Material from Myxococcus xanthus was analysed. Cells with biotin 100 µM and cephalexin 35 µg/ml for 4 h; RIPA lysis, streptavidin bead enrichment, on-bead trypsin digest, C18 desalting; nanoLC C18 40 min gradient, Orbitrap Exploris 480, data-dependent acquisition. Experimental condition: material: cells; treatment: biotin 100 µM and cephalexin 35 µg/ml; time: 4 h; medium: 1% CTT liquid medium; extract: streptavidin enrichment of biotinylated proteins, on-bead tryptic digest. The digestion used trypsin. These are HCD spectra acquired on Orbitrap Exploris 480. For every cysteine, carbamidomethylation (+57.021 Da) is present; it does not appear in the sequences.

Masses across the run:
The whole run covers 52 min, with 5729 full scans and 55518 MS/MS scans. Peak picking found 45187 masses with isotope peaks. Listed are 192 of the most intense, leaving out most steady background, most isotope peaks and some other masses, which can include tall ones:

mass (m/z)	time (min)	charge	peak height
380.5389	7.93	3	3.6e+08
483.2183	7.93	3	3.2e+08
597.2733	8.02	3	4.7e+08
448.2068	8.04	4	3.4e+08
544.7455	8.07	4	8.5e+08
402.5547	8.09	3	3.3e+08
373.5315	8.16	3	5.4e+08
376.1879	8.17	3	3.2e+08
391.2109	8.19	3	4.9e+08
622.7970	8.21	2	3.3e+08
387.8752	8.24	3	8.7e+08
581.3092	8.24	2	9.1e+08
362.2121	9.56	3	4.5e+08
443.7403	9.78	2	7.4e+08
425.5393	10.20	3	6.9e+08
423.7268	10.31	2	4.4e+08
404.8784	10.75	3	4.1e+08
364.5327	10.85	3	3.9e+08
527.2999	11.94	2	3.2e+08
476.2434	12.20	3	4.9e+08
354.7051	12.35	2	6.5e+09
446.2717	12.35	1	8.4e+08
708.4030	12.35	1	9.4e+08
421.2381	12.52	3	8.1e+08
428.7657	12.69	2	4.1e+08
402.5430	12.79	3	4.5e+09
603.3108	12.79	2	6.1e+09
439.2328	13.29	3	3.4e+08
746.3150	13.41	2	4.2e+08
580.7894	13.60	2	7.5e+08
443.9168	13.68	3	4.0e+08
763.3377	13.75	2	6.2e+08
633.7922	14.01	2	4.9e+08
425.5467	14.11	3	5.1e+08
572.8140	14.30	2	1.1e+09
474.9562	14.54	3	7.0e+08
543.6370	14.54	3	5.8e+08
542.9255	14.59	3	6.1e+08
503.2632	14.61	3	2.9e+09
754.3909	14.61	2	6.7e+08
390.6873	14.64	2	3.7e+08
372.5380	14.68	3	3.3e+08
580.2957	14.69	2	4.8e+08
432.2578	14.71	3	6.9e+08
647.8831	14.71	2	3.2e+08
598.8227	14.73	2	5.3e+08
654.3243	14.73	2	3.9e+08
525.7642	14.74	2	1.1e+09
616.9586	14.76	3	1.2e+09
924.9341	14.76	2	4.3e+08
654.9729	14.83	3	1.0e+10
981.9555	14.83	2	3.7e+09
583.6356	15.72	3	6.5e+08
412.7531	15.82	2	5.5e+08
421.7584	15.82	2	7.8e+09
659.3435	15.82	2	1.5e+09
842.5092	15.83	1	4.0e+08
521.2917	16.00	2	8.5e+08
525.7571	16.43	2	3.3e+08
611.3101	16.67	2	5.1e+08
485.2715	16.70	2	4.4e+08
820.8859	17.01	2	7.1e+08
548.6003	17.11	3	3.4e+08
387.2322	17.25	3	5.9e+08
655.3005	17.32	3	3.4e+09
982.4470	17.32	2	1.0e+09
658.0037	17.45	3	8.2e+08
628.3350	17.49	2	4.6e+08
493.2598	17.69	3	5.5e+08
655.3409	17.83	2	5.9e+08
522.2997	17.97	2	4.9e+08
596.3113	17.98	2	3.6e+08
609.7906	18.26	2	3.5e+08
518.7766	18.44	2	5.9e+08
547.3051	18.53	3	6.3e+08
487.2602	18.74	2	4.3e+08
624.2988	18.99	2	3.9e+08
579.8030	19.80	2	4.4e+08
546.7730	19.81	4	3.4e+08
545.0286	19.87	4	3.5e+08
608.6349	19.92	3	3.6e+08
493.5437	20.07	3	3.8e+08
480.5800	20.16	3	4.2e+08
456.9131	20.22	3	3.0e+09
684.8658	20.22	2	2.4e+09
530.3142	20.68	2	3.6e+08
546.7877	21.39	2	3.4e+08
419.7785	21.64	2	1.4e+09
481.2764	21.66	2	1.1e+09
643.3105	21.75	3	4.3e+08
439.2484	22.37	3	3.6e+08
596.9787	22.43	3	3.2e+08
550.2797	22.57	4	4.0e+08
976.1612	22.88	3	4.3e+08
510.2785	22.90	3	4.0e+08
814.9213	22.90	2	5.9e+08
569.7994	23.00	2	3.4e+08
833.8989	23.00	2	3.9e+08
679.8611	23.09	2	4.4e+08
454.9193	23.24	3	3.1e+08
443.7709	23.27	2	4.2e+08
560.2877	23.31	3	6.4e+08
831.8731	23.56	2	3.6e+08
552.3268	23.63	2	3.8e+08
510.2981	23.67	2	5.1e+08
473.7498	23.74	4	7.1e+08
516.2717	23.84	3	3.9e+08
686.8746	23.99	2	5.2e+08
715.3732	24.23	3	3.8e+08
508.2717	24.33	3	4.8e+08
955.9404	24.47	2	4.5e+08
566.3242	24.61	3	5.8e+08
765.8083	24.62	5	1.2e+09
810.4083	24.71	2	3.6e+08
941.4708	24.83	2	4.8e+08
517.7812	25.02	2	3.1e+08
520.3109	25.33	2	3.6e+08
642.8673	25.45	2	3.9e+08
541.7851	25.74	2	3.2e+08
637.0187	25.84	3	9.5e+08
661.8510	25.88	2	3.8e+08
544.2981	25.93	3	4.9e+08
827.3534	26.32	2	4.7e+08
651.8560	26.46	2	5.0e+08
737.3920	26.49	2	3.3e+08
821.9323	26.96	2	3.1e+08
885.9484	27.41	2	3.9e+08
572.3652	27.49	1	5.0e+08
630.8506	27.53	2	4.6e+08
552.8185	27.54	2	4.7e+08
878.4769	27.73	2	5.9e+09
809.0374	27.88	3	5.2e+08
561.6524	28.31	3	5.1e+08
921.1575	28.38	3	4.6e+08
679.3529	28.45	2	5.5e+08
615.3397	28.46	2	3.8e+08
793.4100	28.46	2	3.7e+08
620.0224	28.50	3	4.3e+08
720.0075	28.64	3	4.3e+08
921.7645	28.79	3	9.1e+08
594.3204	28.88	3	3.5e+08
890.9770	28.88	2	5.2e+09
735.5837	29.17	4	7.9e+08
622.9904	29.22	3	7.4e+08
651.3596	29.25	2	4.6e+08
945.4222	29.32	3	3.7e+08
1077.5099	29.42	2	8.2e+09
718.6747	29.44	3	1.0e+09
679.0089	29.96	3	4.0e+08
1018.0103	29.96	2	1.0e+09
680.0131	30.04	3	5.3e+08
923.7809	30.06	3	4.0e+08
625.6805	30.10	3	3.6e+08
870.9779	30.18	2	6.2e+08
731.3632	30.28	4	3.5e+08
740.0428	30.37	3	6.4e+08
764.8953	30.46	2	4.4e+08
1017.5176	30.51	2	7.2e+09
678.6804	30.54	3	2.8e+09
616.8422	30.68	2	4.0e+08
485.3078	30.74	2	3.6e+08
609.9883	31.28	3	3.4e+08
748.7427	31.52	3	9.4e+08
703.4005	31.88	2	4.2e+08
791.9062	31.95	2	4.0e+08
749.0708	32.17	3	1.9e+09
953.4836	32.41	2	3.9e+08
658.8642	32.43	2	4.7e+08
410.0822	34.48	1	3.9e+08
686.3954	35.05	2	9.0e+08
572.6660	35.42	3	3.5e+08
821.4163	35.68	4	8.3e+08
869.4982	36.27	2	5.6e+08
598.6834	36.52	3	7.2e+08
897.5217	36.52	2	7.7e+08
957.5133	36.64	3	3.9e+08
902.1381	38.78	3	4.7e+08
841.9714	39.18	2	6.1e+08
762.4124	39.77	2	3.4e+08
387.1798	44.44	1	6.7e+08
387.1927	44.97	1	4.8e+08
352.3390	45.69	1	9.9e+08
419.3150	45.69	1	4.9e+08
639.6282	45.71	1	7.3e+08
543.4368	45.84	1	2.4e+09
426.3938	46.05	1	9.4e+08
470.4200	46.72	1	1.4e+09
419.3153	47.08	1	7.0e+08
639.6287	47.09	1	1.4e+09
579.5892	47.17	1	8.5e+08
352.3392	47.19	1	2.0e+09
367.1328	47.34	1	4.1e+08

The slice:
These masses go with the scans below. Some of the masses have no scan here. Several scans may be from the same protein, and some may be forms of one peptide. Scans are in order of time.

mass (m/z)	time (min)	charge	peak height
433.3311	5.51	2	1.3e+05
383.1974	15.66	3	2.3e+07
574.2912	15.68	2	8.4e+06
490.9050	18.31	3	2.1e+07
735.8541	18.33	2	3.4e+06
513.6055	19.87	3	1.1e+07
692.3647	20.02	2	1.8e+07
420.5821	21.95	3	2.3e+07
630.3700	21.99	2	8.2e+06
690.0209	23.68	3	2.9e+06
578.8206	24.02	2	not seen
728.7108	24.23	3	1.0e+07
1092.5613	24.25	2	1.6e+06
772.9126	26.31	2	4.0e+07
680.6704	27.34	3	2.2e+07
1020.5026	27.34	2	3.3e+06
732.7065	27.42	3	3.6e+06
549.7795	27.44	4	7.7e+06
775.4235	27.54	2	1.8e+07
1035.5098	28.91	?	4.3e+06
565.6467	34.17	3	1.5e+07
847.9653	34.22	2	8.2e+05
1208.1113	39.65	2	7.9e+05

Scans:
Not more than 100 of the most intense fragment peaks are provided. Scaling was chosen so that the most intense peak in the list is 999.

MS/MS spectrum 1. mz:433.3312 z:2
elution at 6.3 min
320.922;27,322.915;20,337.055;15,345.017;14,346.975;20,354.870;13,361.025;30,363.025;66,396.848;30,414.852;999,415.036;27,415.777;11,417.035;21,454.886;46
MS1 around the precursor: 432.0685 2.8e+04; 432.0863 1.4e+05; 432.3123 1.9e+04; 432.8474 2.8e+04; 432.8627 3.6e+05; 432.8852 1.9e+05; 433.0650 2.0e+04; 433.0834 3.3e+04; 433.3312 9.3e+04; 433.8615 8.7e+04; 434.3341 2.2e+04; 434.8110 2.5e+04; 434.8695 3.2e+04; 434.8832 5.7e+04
Best match: no confident match

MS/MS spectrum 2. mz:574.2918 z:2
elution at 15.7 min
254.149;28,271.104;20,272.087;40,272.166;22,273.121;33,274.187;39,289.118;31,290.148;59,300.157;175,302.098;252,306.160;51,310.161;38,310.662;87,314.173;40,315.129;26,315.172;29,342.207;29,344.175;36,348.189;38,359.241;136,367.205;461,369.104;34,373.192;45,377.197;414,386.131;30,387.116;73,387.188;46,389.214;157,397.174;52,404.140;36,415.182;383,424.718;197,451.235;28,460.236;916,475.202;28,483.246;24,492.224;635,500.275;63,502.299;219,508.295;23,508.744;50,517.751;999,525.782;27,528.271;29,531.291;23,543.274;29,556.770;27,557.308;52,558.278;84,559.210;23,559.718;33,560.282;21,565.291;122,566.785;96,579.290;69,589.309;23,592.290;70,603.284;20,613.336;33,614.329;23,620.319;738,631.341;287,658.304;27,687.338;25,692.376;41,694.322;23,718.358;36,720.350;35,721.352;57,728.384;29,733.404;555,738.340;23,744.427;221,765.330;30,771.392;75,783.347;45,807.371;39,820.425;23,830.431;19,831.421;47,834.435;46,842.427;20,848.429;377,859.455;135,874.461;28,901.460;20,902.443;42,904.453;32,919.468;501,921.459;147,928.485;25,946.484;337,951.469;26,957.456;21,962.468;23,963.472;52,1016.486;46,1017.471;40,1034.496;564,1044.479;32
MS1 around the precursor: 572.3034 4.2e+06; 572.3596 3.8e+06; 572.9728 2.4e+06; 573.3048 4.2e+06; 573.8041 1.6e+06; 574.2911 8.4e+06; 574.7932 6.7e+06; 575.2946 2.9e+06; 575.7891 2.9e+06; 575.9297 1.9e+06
Best match: IDADLKDAMR
Posterior probability: 99%
Not ruled out: none found
Source protein: Glutamyl-tRNA amidotransferase (Q50854)
Peak labels:
300.157	b3
302.098	internal DAD
306.160	y2
310.662	y5(2+)
367.205	y6(2+)
377.197	y3
387.188	a4
397.174	b4-18
415.182	b4
424.718	y7(2+)
451.235	y8-18(2+)
460.236	y8(2+)
475.202	y4-17
492.224	y4
500.275	a5
508.744	y9-18(2+)
517.751	y9(2+)
528.271	b5
565.291	parent-18(2+)
620.319	y5
733.404	y6
771.392	b7
842.427	b8
848.429	y7
901.460	y8-18
902.443	y8-17
919.468	y8
1016.486	y9-18
1017.471	y9-17
1034.496	y9
Looks chimeric with: LAELQGMQTR (2+, m/z 573.80): b3 314.173, y5 592.290, y6 720.350, y8 962.468

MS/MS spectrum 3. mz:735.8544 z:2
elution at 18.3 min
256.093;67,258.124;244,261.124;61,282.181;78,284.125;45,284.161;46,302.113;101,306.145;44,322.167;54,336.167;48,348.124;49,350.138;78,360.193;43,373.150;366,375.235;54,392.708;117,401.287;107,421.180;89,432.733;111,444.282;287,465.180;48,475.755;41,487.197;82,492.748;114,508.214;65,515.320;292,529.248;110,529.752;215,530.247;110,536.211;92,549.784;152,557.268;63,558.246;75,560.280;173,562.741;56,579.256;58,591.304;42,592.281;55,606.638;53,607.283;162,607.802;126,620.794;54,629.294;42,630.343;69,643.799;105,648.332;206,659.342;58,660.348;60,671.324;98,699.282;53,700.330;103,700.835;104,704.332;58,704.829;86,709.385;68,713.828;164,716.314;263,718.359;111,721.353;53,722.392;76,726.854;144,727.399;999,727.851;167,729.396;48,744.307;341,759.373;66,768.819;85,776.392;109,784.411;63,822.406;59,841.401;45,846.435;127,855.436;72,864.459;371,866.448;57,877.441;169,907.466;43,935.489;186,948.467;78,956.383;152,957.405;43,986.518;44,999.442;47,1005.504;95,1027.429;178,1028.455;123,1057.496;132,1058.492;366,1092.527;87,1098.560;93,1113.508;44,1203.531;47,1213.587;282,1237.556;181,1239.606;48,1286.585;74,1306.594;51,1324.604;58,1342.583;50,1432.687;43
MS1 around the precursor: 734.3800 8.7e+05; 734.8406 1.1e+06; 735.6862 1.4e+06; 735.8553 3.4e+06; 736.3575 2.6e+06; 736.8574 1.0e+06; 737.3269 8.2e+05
Best match: AWDYAHPDAPLSK
Posterior probability: 99%
Not ruled out: none found
Source protein: Heat shock protein 70 family protein (MXAN_5323, Q1D1K0)
Peak labels:
258.124	b2
282.181	internal APL
284.125	internal PDA
302.113	internal WD
373.150	b3
421.180	b7(2+)
432.733	y8(2+)
444.282	y4
465.180	internal WDY
487.197	internal DYAH
515.320	y5
536.211	b4
549.784	y10(2+)
562.741	b10(2+)
630.343	y6
700.330	y12(2+)
700.835	y12(2+) iso1
709.385	y7-18
716.314	a6
726.854	parent-18(2+)
727.399	y7
744.307	b6
846.435	y8-18
864.459	y8
935.489	y9
956.383	b8
1027.429	b9
1098.560	y10
1213.587	y11
1237.556	b11
1306.594	b12-18
1324.604	b12
Looks chimeric with: HPDHAILAEESGATQGTDSLR (3+, m/z 735.69): y3 375.235, b5 558.246, y6 648.332, b6 671.324, y7 776.392, b7 784.411, y8 877.441, y11 1092.527

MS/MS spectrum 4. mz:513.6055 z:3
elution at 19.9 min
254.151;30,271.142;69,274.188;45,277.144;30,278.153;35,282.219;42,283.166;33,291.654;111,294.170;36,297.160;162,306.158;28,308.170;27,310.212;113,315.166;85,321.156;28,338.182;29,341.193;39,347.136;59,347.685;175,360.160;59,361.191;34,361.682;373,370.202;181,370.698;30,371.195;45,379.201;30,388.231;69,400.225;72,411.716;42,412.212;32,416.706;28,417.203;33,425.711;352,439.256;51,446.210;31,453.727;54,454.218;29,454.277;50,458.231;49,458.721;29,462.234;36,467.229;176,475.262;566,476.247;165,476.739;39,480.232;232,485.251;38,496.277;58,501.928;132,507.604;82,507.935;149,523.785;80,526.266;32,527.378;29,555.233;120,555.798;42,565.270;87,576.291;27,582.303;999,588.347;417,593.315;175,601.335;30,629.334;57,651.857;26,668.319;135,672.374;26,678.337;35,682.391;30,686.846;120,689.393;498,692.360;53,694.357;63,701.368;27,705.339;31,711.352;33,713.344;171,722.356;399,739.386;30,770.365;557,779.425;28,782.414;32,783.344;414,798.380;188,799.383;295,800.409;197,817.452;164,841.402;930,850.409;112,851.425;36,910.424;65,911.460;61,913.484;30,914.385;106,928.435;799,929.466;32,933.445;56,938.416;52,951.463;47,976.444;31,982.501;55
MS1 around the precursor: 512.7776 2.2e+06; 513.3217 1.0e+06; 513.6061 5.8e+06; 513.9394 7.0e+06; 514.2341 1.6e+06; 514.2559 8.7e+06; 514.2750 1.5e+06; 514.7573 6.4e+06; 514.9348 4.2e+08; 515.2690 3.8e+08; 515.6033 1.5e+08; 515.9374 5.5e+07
Best match: HRADLEQTLSNVR
Posterior probability: 99%
Not ruled out: none found
Source protein: Heat shock protein 70 family protein (MXAN_5323, Q1D1K0)
Peak labels:
274.188	y2
277.144	b2-17
294.170	b2
297.160	b5(2+)
315.166	internal LSN
361.682	b6(2+)
371.195	internal LEQ
388.231	y3
400.225	y7-18(2+)
416.706	b7-18(2+)
417.203	b7-17(2+)
425.711	b7(2+)
458.231	y4-17
467.229	b8-18(2+)
475.262	y4
480.232	b4
507.604	parent-18(3+)
507.935	parent-17(3+)
576.291	b10(2+)
588.347	y5
593.315	b5
672.374	y6-17
689.393	y6
694.357	a6
701.368	y12(2+)
705.339	b6-17
722.356	b6
817.452	y7
850.409	b7
929.466	y8-17
933.445	b8-18
951.463	b8
Looks chimeric with: LLSGQFTMK (2+, m/z 512.78): y2 278.153, y3 379.201, y4 526.266, y6 711.352, y7 798.380, y8 911.460

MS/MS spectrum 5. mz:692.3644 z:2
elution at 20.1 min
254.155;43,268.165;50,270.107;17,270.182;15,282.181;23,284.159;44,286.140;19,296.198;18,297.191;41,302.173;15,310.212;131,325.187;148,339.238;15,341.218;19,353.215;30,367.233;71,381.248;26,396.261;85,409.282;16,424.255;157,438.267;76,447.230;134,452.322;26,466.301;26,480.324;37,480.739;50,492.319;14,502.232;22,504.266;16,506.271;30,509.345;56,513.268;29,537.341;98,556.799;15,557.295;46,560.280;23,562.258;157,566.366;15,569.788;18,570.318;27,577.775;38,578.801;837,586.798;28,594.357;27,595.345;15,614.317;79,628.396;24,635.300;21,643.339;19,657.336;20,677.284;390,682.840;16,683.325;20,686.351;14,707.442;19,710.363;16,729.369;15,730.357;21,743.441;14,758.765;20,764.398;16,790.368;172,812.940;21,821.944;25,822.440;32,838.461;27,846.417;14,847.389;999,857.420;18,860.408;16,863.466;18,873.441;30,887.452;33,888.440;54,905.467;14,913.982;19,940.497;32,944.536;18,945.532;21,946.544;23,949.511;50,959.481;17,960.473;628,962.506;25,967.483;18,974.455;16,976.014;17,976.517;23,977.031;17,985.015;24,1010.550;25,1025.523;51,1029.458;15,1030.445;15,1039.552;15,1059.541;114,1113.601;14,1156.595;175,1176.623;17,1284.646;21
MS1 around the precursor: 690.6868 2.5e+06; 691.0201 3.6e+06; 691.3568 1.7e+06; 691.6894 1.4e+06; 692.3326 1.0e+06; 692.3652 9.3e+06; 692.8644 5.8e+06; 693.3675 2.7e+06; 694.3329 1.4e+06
Best match: no confident match

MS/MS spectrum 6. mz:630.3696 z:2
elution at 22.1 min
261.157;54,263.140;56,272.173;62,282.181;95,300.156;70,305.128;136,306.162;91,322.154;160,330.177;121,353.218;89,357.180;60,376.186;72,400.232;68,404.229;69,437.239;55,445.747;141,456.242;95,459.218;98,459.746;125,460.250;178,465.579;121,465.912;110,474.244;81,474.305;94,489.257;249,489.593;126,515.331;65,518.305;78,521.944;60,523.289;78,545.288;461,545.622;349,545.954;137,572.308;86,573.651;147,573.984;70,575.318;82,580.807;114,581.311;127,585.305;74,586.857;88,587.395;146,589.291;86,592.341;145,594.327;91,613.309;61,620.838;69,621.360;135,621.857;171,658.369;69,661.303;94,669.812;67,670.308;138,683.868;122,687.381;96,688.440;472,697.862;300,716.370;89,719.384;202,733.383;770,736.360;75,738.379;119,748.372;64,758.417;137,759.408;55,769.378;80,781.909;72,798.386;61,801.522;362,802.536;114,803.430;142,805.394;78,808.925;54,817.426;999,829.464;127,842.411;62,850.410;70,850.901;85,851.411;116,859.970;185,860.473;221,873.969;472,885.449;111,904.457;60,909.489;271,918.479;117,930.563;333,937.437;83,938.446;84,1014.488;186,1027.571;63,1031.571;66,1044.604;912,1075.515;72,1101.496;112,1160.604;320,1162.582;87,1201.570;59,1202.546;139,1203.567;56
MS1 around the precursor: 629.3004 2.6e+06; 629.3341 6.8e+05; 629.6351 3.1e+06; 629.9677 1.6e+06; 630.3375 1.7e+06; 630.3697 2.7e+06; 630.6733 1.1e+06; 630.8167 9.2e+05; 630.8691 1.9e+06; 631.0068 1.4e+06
Best match: SKNELTLSVLR
Posterior probability: 99%
Not ruled out: none found
Source protein: Glutamyl-tRNA amidotransferase (Q50854)
Peak labels:
330.177	b3
357.180	internal NEL
437.239	b8(2+)
459.218	b4
474.305	y4
572.308	b5
586.857	y10(2+)
587.395	y5
621.360	parent-18(2+)
621.857	parent-17(2+)
688.440	y6
801.522	y7
930.563	y8
1027.571	y9-17
1044.604	y9
Looks chimeric with: WYVVHTYSNFENQAK (3+, m/z 629.30): y4 460.250, y6 736.360, y7 850.410, y8 937.437

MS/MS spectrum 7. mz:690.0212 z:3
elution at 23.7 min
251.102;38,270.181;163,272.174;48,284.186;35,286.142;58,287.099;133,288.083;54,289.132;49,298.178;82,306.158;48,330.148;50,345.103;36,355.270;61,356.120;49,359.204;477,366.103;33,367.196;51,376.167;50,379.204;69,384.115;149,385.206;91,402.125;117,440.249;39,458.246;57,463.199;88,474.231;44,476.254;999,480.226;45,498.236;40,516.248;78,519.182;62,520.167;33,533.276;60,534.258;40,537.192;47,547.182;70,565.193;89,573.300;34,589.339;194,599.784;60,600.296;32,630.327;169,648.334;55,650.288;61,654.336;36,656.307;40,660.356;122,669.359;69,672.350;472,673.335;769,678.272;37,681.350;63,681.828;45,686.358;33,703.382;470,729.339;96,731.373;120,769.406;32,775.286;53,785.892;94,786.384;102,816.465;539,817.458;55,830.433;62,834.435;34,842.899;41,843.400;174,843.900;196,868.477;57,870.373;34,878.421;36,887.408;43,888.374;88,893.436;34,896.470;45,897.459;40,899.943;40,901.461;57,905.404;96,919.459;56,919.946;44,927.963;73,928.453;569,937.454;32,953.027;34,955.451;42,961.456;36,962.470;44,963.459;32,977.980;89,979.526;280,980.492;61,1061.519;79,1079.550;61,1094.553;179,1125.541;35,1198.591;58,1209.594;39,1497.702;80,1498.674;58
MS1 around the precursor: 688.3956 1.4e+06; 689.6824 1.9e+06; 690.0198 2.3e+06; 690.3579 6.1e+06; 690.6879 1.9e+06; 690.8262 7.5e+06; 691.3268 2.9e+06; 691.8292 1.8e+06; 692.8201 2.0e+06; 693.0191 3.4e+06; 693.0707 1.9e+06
Best match: IVGIDLGTTHCAVASVDPSR
Posterior probability: 99%
Not ruled out: none found
Source protein: Heat shock protein 70 family protein (MXAN_5323, Q1D1K0)
Peak labels:
270.181	b3
286.142	internal GID
359.204	y3
385.206	internal VGID
474.231	y4
573.300	y5
599.784	y11(2+)
600.296	y17(3+)
669.359	b13(2+)
729.339	y14(2+)
731.373	y7
785.892	y15(2+)
830.433	y8
843.400	y16(2+)
843.900	y16(2+) iso1
899.943	y17(2+)
901.461	y9
919.459	y18-18(2+)
919.946	y18-17(2+)
928.453	y18(2+)
977.980	y19(2+)
1061.519	y10
Looks chimeric with: GGGDDYLNLPMTK (2+, m/z 690.83): b4 287.099, y3 379.204, b5 402.125, y4 476.254, b6 565.193, y5 589.339, b7 678.272, y6 703.382, y7 816.465, b9 905.404, y8 979.526, y9 1094.553

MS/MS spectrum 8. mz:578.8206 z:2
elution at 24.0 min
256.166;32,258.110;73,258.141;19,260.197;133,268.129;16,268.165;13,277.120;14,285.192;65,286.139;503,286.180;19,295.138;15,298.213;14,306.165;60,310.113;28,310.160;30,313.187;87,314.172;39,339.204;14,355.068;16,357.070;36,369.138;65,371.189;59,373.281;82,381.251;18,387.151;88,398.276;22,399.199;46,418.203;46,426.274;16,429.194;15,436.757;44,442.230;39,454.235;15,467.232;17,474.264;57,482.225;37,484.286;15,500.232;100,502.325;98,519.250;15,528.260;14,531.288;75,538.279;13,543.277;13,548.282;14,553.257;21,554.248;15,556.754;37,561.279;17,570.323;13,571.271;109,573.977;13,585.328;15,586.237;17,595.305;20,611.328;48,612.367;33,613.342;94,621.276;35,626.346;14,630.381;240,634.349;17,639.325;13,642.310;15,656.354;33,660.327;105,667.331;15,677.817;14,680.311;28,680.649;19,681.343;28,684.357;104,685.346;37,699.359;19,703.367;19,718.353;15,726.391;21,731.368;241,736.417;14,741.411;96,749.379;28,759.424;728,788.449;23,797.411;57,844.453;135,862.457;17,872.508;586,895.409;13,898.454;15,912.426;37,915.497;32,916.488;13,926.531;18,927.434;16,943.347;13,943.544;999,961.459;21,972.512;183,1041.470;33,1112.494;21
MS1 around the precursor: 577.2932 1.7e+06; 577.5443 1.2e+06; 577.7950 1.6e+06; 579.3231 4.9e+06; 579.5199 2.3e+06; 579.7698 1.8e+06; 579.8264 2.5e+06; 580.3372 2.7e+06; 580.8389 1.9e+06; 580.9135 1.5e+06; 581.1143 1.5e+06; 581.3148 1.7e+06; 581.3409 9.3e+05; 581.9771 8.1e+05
Best match: ALGALAELGDAR
Posterior probability: 90%
Not ruled out: none found
Source protein: PBS lyase (BHS09_13495, A0AAE6FZL7)
Peak labels:
285.192	a4
313.187	b4
398.276	a5
418.203	y4
426.274	b5
531.288	y5
626.346	b7
660.327	y6
731.368	y7
844.453	y8
898.454	y9-17
915.497	y9
972.512	y10
Looks chimeric with: DVALEQEILK (2+, m/z 579.32): y2 260.197, b3 286.139, y3 373.281, y4 502.325, y5 630.381, y6 759.424, y7 872.508, y8 943.544

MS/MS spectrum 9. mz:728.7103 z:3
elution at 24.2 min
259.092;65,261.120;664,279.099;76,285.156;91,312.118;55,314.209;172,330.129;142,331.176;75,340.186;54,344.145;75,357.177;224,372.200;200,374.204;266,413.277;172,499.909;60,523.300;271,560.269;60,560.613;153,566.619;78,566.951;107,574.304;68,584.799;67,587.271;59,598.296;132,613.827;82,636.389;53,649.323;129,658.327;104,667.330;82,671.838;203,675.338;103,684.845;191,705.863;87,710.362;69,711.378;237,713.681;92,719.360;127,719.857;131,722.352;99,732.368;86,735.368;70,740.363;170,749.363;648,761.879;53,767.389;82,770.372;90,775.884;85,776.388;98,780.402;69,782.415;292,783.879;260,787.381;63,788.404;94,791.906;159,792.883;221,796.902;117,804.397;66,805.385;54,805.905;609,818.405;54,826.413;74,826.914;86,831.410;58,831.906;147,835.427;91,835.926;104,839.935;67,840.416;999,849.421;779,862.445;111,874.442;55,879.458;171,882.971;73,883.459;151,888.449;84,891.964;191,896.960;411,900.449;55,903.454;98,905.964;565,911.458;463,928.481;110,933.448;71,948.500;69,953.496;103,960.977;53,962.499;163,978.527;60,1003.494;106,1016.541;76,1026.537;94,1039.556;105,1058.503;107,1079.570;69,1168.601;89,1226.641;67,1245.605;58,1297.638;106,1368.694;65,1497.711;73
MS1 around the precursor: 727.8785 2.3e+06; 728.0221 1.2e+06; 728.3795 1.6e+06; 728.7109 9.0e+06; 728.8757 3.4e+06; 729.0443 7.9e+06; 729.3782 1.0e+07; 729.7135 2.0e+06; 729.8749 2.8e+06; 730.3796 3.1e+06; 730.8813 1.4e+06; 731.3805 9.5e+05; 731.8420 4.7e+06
Best match: TGGRPELAEKEEAEISILQN
Posterior probability: 99%
Not ruled out: none found
Source protein: Glutamyl-tRNA amidotransferase (Q50854)
Peak labels:
259.092	internal EE
261.120	y2
312.118	internal EEA-18
314.209	internal ISI
330.129	internal EEA
340.186	internal PEL
357.177	y3-17
372.200	b4
374.204	y3
584.799	b11(2+)
598.296	b6
649.323	b12(2+)
684.845	b13(2+)
711.378	b7
740.363	b14-18(2+)
749.363	b14(2+)
782.415	b8
796.902	b15-18(2+)
805.905	b15(2+)
840.416	b16-18(2+)
849.421	b16(2+)
883.459	a9
896.960	b17-18(2+)
905.964	b17(2+)
911.458	b9
953.496	b18-18(2+)
962.499	b18(2+)
1026.537	b19(2+)
1039.556	b10
1168.601	b11
1297.638	b12
1497.711	b14

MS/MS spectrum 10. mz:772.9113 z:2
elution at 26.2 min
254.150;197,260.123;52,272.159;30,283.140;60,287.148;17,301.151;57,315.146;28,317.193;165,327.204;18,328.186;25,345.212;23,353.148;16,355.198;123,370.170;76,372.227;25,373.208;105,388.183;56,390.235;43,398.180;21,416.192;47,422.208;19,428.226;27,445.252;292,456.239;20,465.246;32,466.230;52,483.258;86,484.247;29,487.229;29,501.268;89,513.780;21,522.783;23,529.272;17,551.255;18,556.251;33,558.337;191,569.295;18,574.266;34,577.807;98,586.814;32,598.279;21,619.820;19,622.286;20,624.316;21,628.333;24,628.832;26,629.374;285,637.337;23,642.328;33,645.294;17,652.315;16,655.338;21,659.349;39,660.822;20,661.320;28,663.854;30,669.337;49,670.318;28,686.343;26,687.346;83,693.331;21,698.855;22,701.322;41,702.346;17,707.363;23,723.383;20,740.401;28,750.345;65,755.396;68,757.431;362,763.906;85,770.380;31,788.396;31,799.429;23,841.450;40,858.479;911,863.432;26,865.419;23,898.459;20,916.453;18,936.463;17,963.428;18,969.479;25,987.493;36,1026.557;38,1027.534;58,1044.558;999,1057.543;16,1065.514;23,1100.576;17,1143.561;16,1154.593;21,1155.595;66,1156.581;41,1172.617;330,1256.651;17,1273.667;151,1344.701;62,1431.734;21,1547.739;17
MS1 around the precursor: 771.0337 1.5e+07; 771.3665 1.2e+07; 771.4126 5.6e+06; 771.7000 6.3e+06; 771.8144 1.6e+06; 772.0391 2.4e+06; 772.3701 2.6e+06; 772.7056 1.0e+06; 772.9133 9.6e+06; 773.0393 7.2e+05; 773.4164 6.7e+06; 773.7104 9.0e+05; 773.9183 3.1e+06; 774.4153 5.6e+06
Best match: LSATQWTQAIQAAR
Posterior probability: 99%
Not ruled out: none found
Source protein: Heat shock protein 70 family protein (MXAN_5323, Q1D1K0)
Peak labels:
254.150	b3-18
260.123	internal SAT
272.159	b3
283.140	internal ATQ-18
287.148	internal QW-28
301.151	internal ATQ
315.146	internal QW
317.193	y3
345.212	a4
355.198	b4-18
373.208	b4
388.183	internal SATQ
398.180	internal TQW-18
416.192	internal TQW
428.226	y4-17
445.252	y4
483.258	b5-18
487.229	internal ATQW
501.268	b5
513.780	y9-18(2+)
522.783	y9(2+)
558.337	y5
577.807	y10-18(2+)
586.814	y10(2+)
628.333	y11-18(2+)
628.832	y11-18(2+) iso1
629.374	y6
637.337	y11(2+)
659.349	a6
663.854	y12-18(2+)
669.337	b6-18
670.318	b6-17
687.346	b6
707.363	y13-18(2+)
740.401	y7-17
757.431	y7
763.906	parent-18(2+)
770.380	b7-18
788.396	b7
841.450	y8-17
858.479	y8
916.453	b8
969.479	b9-18
987.493	b9
1026.557	y9-18
1027.534	y9-17
1044.558	y9
1100.576	b10
1155.595	y10-17
1172.617	y10
1273.667	y11
1344.701	y12
1431.734	y13

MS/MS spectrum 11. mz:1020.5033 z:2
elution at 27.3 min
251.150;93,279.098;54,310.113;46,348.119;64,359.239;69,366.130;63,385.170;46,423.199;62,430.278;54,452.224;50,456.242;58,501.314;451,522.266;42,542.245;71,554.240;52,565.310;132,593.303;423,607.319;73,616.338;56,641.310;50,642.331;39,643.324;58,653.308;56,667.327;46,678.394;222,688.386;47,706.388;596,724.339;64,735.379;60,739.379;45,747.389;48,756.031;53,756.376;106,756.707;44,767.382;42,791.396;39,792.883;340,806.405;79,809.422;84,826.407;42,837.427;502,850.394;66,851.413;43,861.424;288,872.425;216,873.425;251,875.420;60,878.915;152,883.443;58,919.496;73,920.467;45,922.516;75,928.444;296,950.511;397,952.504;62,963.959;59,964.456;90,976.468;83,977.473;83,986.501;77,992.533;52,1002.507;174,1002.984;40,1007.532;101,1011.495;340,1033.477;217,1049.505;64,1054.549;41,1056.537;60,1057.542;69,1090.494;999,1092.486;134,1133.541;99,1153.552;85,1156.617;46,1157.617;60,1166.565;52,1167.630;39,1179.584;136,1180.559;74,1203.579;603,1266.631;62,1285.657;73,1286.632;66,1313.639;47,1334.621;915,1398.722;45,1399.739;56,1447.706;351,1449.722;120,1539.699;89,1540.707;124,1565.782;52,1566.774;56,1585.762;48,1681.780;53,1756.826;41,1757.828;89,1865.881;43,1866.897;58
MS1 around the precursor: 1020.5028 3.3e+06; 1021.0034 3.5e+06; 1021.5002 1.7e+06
Best match: LAVGDHLMLGGDNMDAALAR
Posterior probability: 99%
Not ruled out: none found
Source protein: Heat shock protein 70 family protein (MXAN_5323, Q1D1K0)
Peak labels:
251.150	internal HL
310.113	internal GDH
359.239	y3
423.199	internal GDHL
430.278	y4
456.242	b5
501.314	y5
565.310	a6
593.303	b6
616.338	y6
678.394	a7
688.386	b7-18
706.388	b7
747.389	y7
792.883	y15(2+)
837.427	b8
850.394	y16(2+)
861.424	y8
878.915	y17(2+)
922.516	a9
928.444	y18(2+)
950.511	b9
963.959	y19(2+)
964.456	y19(2+) iso1
1007.532	b10
1011.495	parent-18(2+)
1033.477	y10
1090.494	y11
1179.584	b12
1203.579	y12
1334.621	y13
1447.706	y14
1539.699	b15
1540.707	b15 iso1
1681.780	b17
1756.826	y17
1865.881	b19
1866.897	b19 iso1

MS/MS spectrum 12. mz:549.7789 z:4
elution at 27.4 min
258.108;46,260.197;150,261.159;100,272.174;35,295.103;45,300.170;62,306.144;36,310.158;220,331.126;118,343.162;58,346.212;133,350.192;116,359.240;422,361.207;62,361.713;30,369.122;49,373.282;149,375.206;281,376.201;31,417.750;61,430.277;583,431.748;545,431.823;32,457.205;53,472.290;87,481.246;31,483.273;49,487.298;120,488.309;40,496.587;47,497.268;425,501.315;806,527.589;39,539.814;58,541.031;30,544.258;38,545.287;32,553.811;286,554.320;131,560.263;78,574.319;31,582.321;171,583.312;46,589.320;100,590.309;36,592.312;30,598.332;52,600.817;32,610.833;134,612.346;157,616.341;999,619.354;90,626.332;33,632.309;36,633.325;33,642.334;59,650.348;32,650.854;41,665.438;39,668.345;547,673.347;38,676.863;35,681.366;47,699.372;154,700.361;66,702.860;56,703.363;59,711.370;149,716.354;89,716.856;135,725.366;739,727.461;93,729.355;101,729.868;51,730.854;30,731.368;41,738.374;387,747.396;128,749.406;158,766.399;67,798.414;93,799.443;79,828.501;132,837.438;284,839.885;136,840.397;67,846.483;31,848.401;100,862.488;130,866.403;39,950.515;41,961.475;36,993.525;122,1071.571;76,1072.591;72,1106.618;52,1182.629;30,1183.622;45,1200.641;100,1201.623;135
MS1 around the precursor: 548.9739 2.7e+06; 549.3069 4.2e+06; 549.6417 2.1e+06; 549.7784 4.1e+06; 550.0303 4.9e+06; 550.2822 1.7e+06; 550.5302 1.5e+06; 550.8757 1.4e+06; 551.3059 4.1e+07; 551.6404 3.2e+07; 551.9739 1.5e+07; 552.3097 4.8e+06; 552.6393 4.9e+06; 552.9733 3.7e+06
Compared with scan 11, this peptide measures about 156.09 Da heavier. The peaks in common include that scan's y3, y4, y5 and y6. Shifted by that mass: that scan's b5 to 612.346 (b6 here), b6 to 749.406 (b7 here), b7 to 862.488 (b8 here), b8 to 993.525 (b9 here), b9 to 1106.618 (b10 here).
Best match: RLAVGDHLMLGGDNMDAALAR
Posterior probability: 99%
Not ruled out: none found
Source protein: Heat shock protein 70 family protein (MXAN_5323, Q1D1K0)
Peak labels:
258.108	internal DAA
343.162	internal AVGD
359.240	y3
375.206	b7(2+)
430.277	y4
431.748	b8(2+)
497.268	b9(2+)
501.315	y5
527.589	b15(3+)
553.811	b10(2+)
582.321	b11(2+)
598.332	y6-18
610.833	b12(2+)
612.346	b6
616.341	y6
668.345	b13(2+)
716.856	b14-17(2+)
725.366	b14(2+)
749.406	b7
839.885	b16-17(2+)
848.401	b16(2+)
862.488	b8
993.525	b9
1106.618	b10

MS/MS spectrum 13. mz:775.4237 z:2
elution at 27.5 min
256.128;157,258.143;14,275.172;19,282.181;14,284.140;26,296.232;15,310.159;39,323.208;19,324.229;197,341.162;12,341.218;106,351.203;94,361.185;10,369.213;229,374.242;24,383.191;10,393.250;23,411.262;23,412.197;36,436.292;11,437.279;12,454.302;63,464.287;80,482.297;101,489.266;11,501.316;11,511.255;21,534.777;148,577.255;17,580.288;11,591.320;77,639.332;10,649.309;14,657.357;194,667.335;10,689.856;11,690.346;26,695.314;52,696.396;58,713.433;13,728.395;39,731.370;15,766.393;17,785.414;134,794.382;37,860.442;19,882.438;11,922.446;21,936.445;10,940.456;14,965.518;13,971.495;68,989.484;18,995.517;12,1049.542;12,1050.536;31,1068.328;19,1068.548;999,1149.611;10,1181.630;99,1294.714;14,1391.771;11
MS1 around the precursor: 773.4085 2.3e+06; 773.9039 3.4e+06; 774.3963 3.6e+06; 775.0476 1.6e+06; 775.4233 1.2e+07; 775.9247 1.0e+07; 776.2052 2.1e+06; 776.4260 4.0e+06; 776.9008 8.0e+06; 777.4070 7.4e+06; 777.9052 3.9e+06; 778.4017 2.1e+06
Best match: SAPILPWGAPADVQK
Posterior probability: 99%
Not ruled out: none found
Source protein: Heat shock protein 70 family protein (MXAN_5323, Q1D1K0)
Peak labels:
256.128	b3
258.143	y2-17
275.172	y2
282.181	internal API
284.140	internal PW
324.229	internal PIL
341.162	internal PWG
341.218	a4
351.203	b4-18
369.213	b4
374.242	y3
383.191	internal PADV
412.197	internal PWGA
454.302	a5
464.287	b5-18
482.297	b5
489.266	y4
511.255	internal PADVQ
534.777	y10(2+)
580.288	internal PWGAPA
591.320	y11(2+)
657.357	y6
728.395	y7
785.414	y8
971.495	y9
1050.536	y10-18
1068.548	y10
1181.630	y11
1294.714	y12
1391.771	y13

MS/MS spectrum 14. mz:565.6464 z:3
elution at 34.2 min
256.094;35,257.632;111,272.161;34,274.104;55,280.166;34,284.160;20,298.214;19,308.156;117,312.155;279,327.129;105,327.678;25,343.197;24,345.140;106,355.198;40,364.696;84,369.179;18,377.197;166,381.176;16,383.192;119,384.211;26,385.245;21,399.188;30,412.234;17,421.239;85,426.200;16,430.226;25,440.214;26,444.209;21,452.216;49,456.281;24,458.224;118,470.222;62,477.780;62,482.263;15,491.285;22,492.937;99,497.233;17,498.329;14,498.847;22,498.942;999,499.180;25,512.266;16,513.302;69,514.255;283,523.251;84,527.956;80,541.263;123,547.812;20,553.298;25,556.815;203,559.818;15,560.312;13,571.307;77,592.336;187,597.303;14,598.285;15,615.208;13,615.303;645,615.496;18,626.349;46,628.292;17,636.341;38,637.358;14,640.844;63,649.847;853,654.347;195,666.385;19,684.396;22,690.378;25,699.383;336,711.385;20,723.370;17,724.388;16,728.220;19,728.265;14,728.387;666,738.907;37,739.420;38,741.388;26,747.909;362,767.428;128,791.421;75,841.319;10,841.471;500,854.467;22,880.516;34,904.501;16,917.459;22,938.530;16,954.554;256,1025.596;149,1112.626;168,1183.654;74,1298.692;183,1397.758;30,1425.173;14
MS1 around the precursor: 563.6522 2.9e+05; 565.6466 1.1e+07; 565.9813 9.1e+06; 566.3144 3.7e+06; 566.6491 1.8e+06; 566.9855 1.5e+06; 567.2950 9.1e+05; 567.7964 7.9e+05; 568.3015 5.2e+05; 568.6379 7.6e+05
Best match: LSPVDASALLLTHMAR
Posterior probability: 99%
Not ruled out: none found
Source protein: Heat shock protein 70 family protein (MXAN_5323, Q1D1K0)
Peak labels:
256.094	internal DAS-18
257.632	y4(2+)
272.161	internal SAL
274.104	internal DAS
280.166	b3-18
284.160	internal SPV
298.214	internal ALL
308.156	y5(2+)
312.155	internal PVD
343.197	internal ASAL
345.140	internal DASA
364.696	y6(2+)
377.197	y3
383.192	internal PVDA
385.245	internal SALL
399.188	internal SPVD
412.234	y7-18(2+)
421.239	y7(2+)
470.222	internal PVDAS
477.780	y8(2+)
497.233	y4-17
498.942	y14(3+)
512.266	b5
513.302	y9(2+)
514.255	y4
527.956	y15(3+)
541.263	internal PVDASA
547.812	y10-18(2+)
556.815	y10(2+)
592.336	y11(2+)
615.303	y5
640.844	y12-18(2+)
649.847	y12(2+)
690.378	y13-18(2+)
699.383	y13(2+)
723.370	b8-18
728.387	y6
738.907	y14-18(2+)
741.388	b8
747.909	y14(2+)
791.421	y15(2+)
841.471	y7
854.467	b9
954.554	y8
1025.596	y9
1112.626	y10
1183.654	y11
1298.692	y12
1397.758	y13

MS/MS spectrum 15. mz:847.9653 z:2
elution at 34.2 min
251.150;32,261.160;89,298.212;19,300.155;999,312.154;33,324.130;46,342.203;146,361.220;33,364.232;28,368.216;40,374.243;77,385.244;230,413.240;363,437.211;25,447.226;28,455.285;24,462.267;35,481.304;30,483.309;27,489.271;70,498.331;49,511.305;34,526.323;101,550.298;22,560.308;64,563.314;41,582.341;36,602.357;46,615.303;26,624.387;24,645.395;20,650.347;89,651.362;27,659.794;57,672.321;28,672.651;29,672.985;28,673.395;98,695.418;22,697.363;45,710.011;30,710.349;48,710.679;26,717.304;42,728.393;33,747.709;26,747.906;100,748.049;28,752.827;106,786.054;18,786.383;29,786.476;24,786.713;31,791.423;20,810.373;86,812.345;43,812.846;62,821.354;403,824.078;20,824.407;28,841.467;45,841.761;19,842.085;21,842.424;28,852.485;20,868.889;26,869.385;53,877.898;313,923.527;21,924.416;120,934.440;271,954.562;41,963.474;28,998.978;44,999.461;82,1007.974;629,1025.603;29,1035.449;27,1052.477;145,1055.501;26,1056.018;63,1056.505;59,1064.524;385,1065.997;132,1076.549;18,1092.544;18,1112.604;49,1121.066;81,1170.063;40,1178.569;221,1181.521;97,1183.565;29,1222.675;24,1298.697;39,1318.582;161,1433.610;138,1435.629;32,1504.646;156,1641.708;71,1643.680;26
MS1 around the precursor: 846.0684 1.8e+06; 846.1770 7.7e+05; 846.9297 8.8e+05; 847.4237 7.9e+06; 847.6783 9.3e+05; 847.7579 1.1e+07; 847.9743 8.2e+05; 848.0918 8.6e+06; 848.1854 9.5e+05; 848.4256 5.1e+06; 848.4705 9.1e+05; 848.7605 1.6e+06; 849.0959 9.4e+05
Same neutral mass as scan 14, at another charge and at about the same time. Shared peaks include scan 14's y6, y7, y8, y9, y10, y12, y14(2+) and y15(2+).
Best match: LSPVDASALLLTHMAR
Posterior probability: 90%
Not ruled out: none found
Source protein: Heat shock protein 70 family protein (MXAN_5323, Q1D1K0)
Peak labels:
615.303	y5
728.393	y6
747.906	y14(2+)
791.423	y15(2+)
841.467	y7
954.562	y8
1025.603	y9
1112.604	y10
1298.697	y12
Looks chimeric with: ALDILFILHADHEQNCSTTSVR (3+, m/z 847.42): b3 300.155, y3 361.220, b4 413.240, y4 462.267, b5 526.323, y5 563.314, y6 650.347, b6 673.395, b7 786.476, y7 810.373, y8 924.416, y9 1052.477, y10 1181.521, b11 1222.675, y11 1318.582, y12 1433.610, y13 1504.646, y14 1641.708

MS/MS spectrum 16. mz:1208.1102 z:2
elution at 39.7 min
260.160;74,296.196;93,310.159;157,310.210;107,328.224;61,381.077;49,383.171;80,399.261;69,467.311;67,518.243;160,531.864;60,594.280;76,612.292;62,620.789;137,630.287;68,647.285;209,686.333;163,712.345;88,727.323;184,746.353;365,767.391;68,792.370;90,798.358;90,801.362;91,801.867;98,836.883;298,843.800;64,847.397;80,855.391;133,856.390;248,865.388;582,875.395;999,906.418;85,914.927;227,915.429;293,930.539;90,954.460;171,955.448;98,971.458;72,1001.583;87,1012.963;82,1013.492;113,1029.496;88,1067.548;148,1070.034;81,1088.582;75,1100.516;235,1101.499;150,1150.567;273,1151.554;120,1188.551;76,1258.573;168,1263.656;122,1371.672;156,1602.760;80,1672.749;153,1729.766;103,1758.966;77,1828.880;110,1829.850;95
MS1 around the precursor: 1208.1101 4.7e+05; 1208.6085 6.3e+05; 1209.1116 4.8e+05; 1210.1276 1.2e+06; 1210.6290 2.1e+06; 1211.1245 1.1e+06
Best match: YK[+226.0776]EVEPGASALDDAGVLTIIAG
Posterior probability: 90%
Not ruled out: none found
Source protein: Glutamyl-tRNA amidotransferase (Q50854)
Peak labels:
260.160	y3
310.210	internal LTI-18
328.224	internal LTI
399.261	internal TIIA
518.243	b2
647.285	b3
686.333	b11(2+)
746.353	b4
801.362	b13(2+)
801.867	b13(2+) iso1
836.883	b14(2+)
847.397	a5
856.390	b15-18(2+)
865.388	b15(2+)
875.395	b5
906.418	b16-17(2+)
914.927	b16(2+)
915.429	b16(2+) iso1
971.458	b17(2+)
1100.516	b8
1258.573	b10
1371.672	b11
1672.749	b14
1729.766	b15

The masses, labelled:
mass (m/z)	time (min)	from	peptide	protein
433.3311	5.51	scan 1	no label	-
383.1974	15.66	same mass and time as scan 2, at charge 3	IDADLKDAMR	Glutamyl-tRNA amidotransferase (Q50854)
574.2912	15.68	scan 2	IDADLKDAMR	Glutamyl-tRNA amidotransferase (Q50854)
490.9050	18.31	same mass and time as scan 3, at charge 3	AWDYAHPDAPLSK	Heat shock protein 70 family protein (Q1D1K0)
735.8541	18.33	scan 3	AWDYAHPDAPLSK	Heat shock protein 70 family protein (Q1D1K0)
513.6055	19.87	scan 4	HRADLEQTLSNVR	Heat shock protein 70 family protein (Q1D1K0)
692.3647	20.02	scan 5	no label	-
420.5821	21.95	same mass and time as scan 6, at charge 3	SKNELTLSVLR	Glutamyl-tRNA amidotransferase (Q50854)
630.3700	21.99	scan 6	SKNELTLSVLR	Glutamyl-tRNA amidotransferase (Q50854)
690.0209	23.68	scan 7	IVGIDLGTTHCAVASVDPSR	Heat shock protein 70 family protein (Q1D1K0)
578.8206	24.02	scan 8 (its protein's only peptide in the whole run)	ALGALAELGDAR	PBS lyase (A0AAE6FZL7) (rests on one peptide)
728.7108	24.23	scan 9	TGGRPELAEKEEAEISILQN	Glutamyl-tRNA amidotransferase (Q50854)
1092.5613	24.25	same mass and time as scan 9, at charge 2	TGGRPELAEKEEAEISILQN	Glutamyl-tRNA amidotransferase (Q50854)
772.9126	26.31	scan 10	LSATQWTQAIQAAR	Heat shock protein 70 family protein (Q1D1K0)
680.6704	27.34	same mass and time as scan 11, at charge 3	LAVGDHLMLGGDNMDAALAR	Heat shock protein 70 family protein (Q1D1K0)
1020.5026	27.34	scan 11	LAVGDHLMLGGDNMDAALAR	Heat shock protein 70 family protein (Q1D1K0)
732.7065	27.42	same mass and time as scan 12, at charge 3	RLAVGDHLMLGGDNMDAALAR	Heat shock protein 70 family protein (Q1D1K0)
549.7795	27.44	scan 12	RLAVGDHLMLGGDNMDAALAR	Heat shock protein 70 family protein (Q1D1K0)
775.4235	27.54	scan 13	SAPILPWGAPADVQK	Heat shock protein 70 family protein (Q1D1K0)
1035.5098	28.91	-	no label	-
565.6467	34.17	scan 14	LSPVDASALLLTHMAR	Heat shock protein 70 family protein (Q1D1K0)
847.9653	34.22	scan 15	LSPVDASALLLTHMAR	Heat shock protein 70 family protein (Q1D1K0)
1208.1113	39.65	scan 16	YK[+226.0776]EVEPGASALDDAGVLTIIAG	Glutamyl-tRNA amidotransferase (Q50854)

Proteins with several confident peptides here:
- Scans 2, 6, 9 and 16: 4 peptides of Glutamyl-tRNA amidotransferase (Q50854). These scans cover residues 31-51, 59-80 and 94-113 of its 175 residues.
- Scans 3, 4, 7, 10, 11, 12, 13, 14 and 15: 8 peptides of Heat shock protein 70 family protein (MXAN_5323, Q1D1K0). These scans cover residues 3-22, 109-152, 200-212, 242-262 and 275-288 of its 925 residues.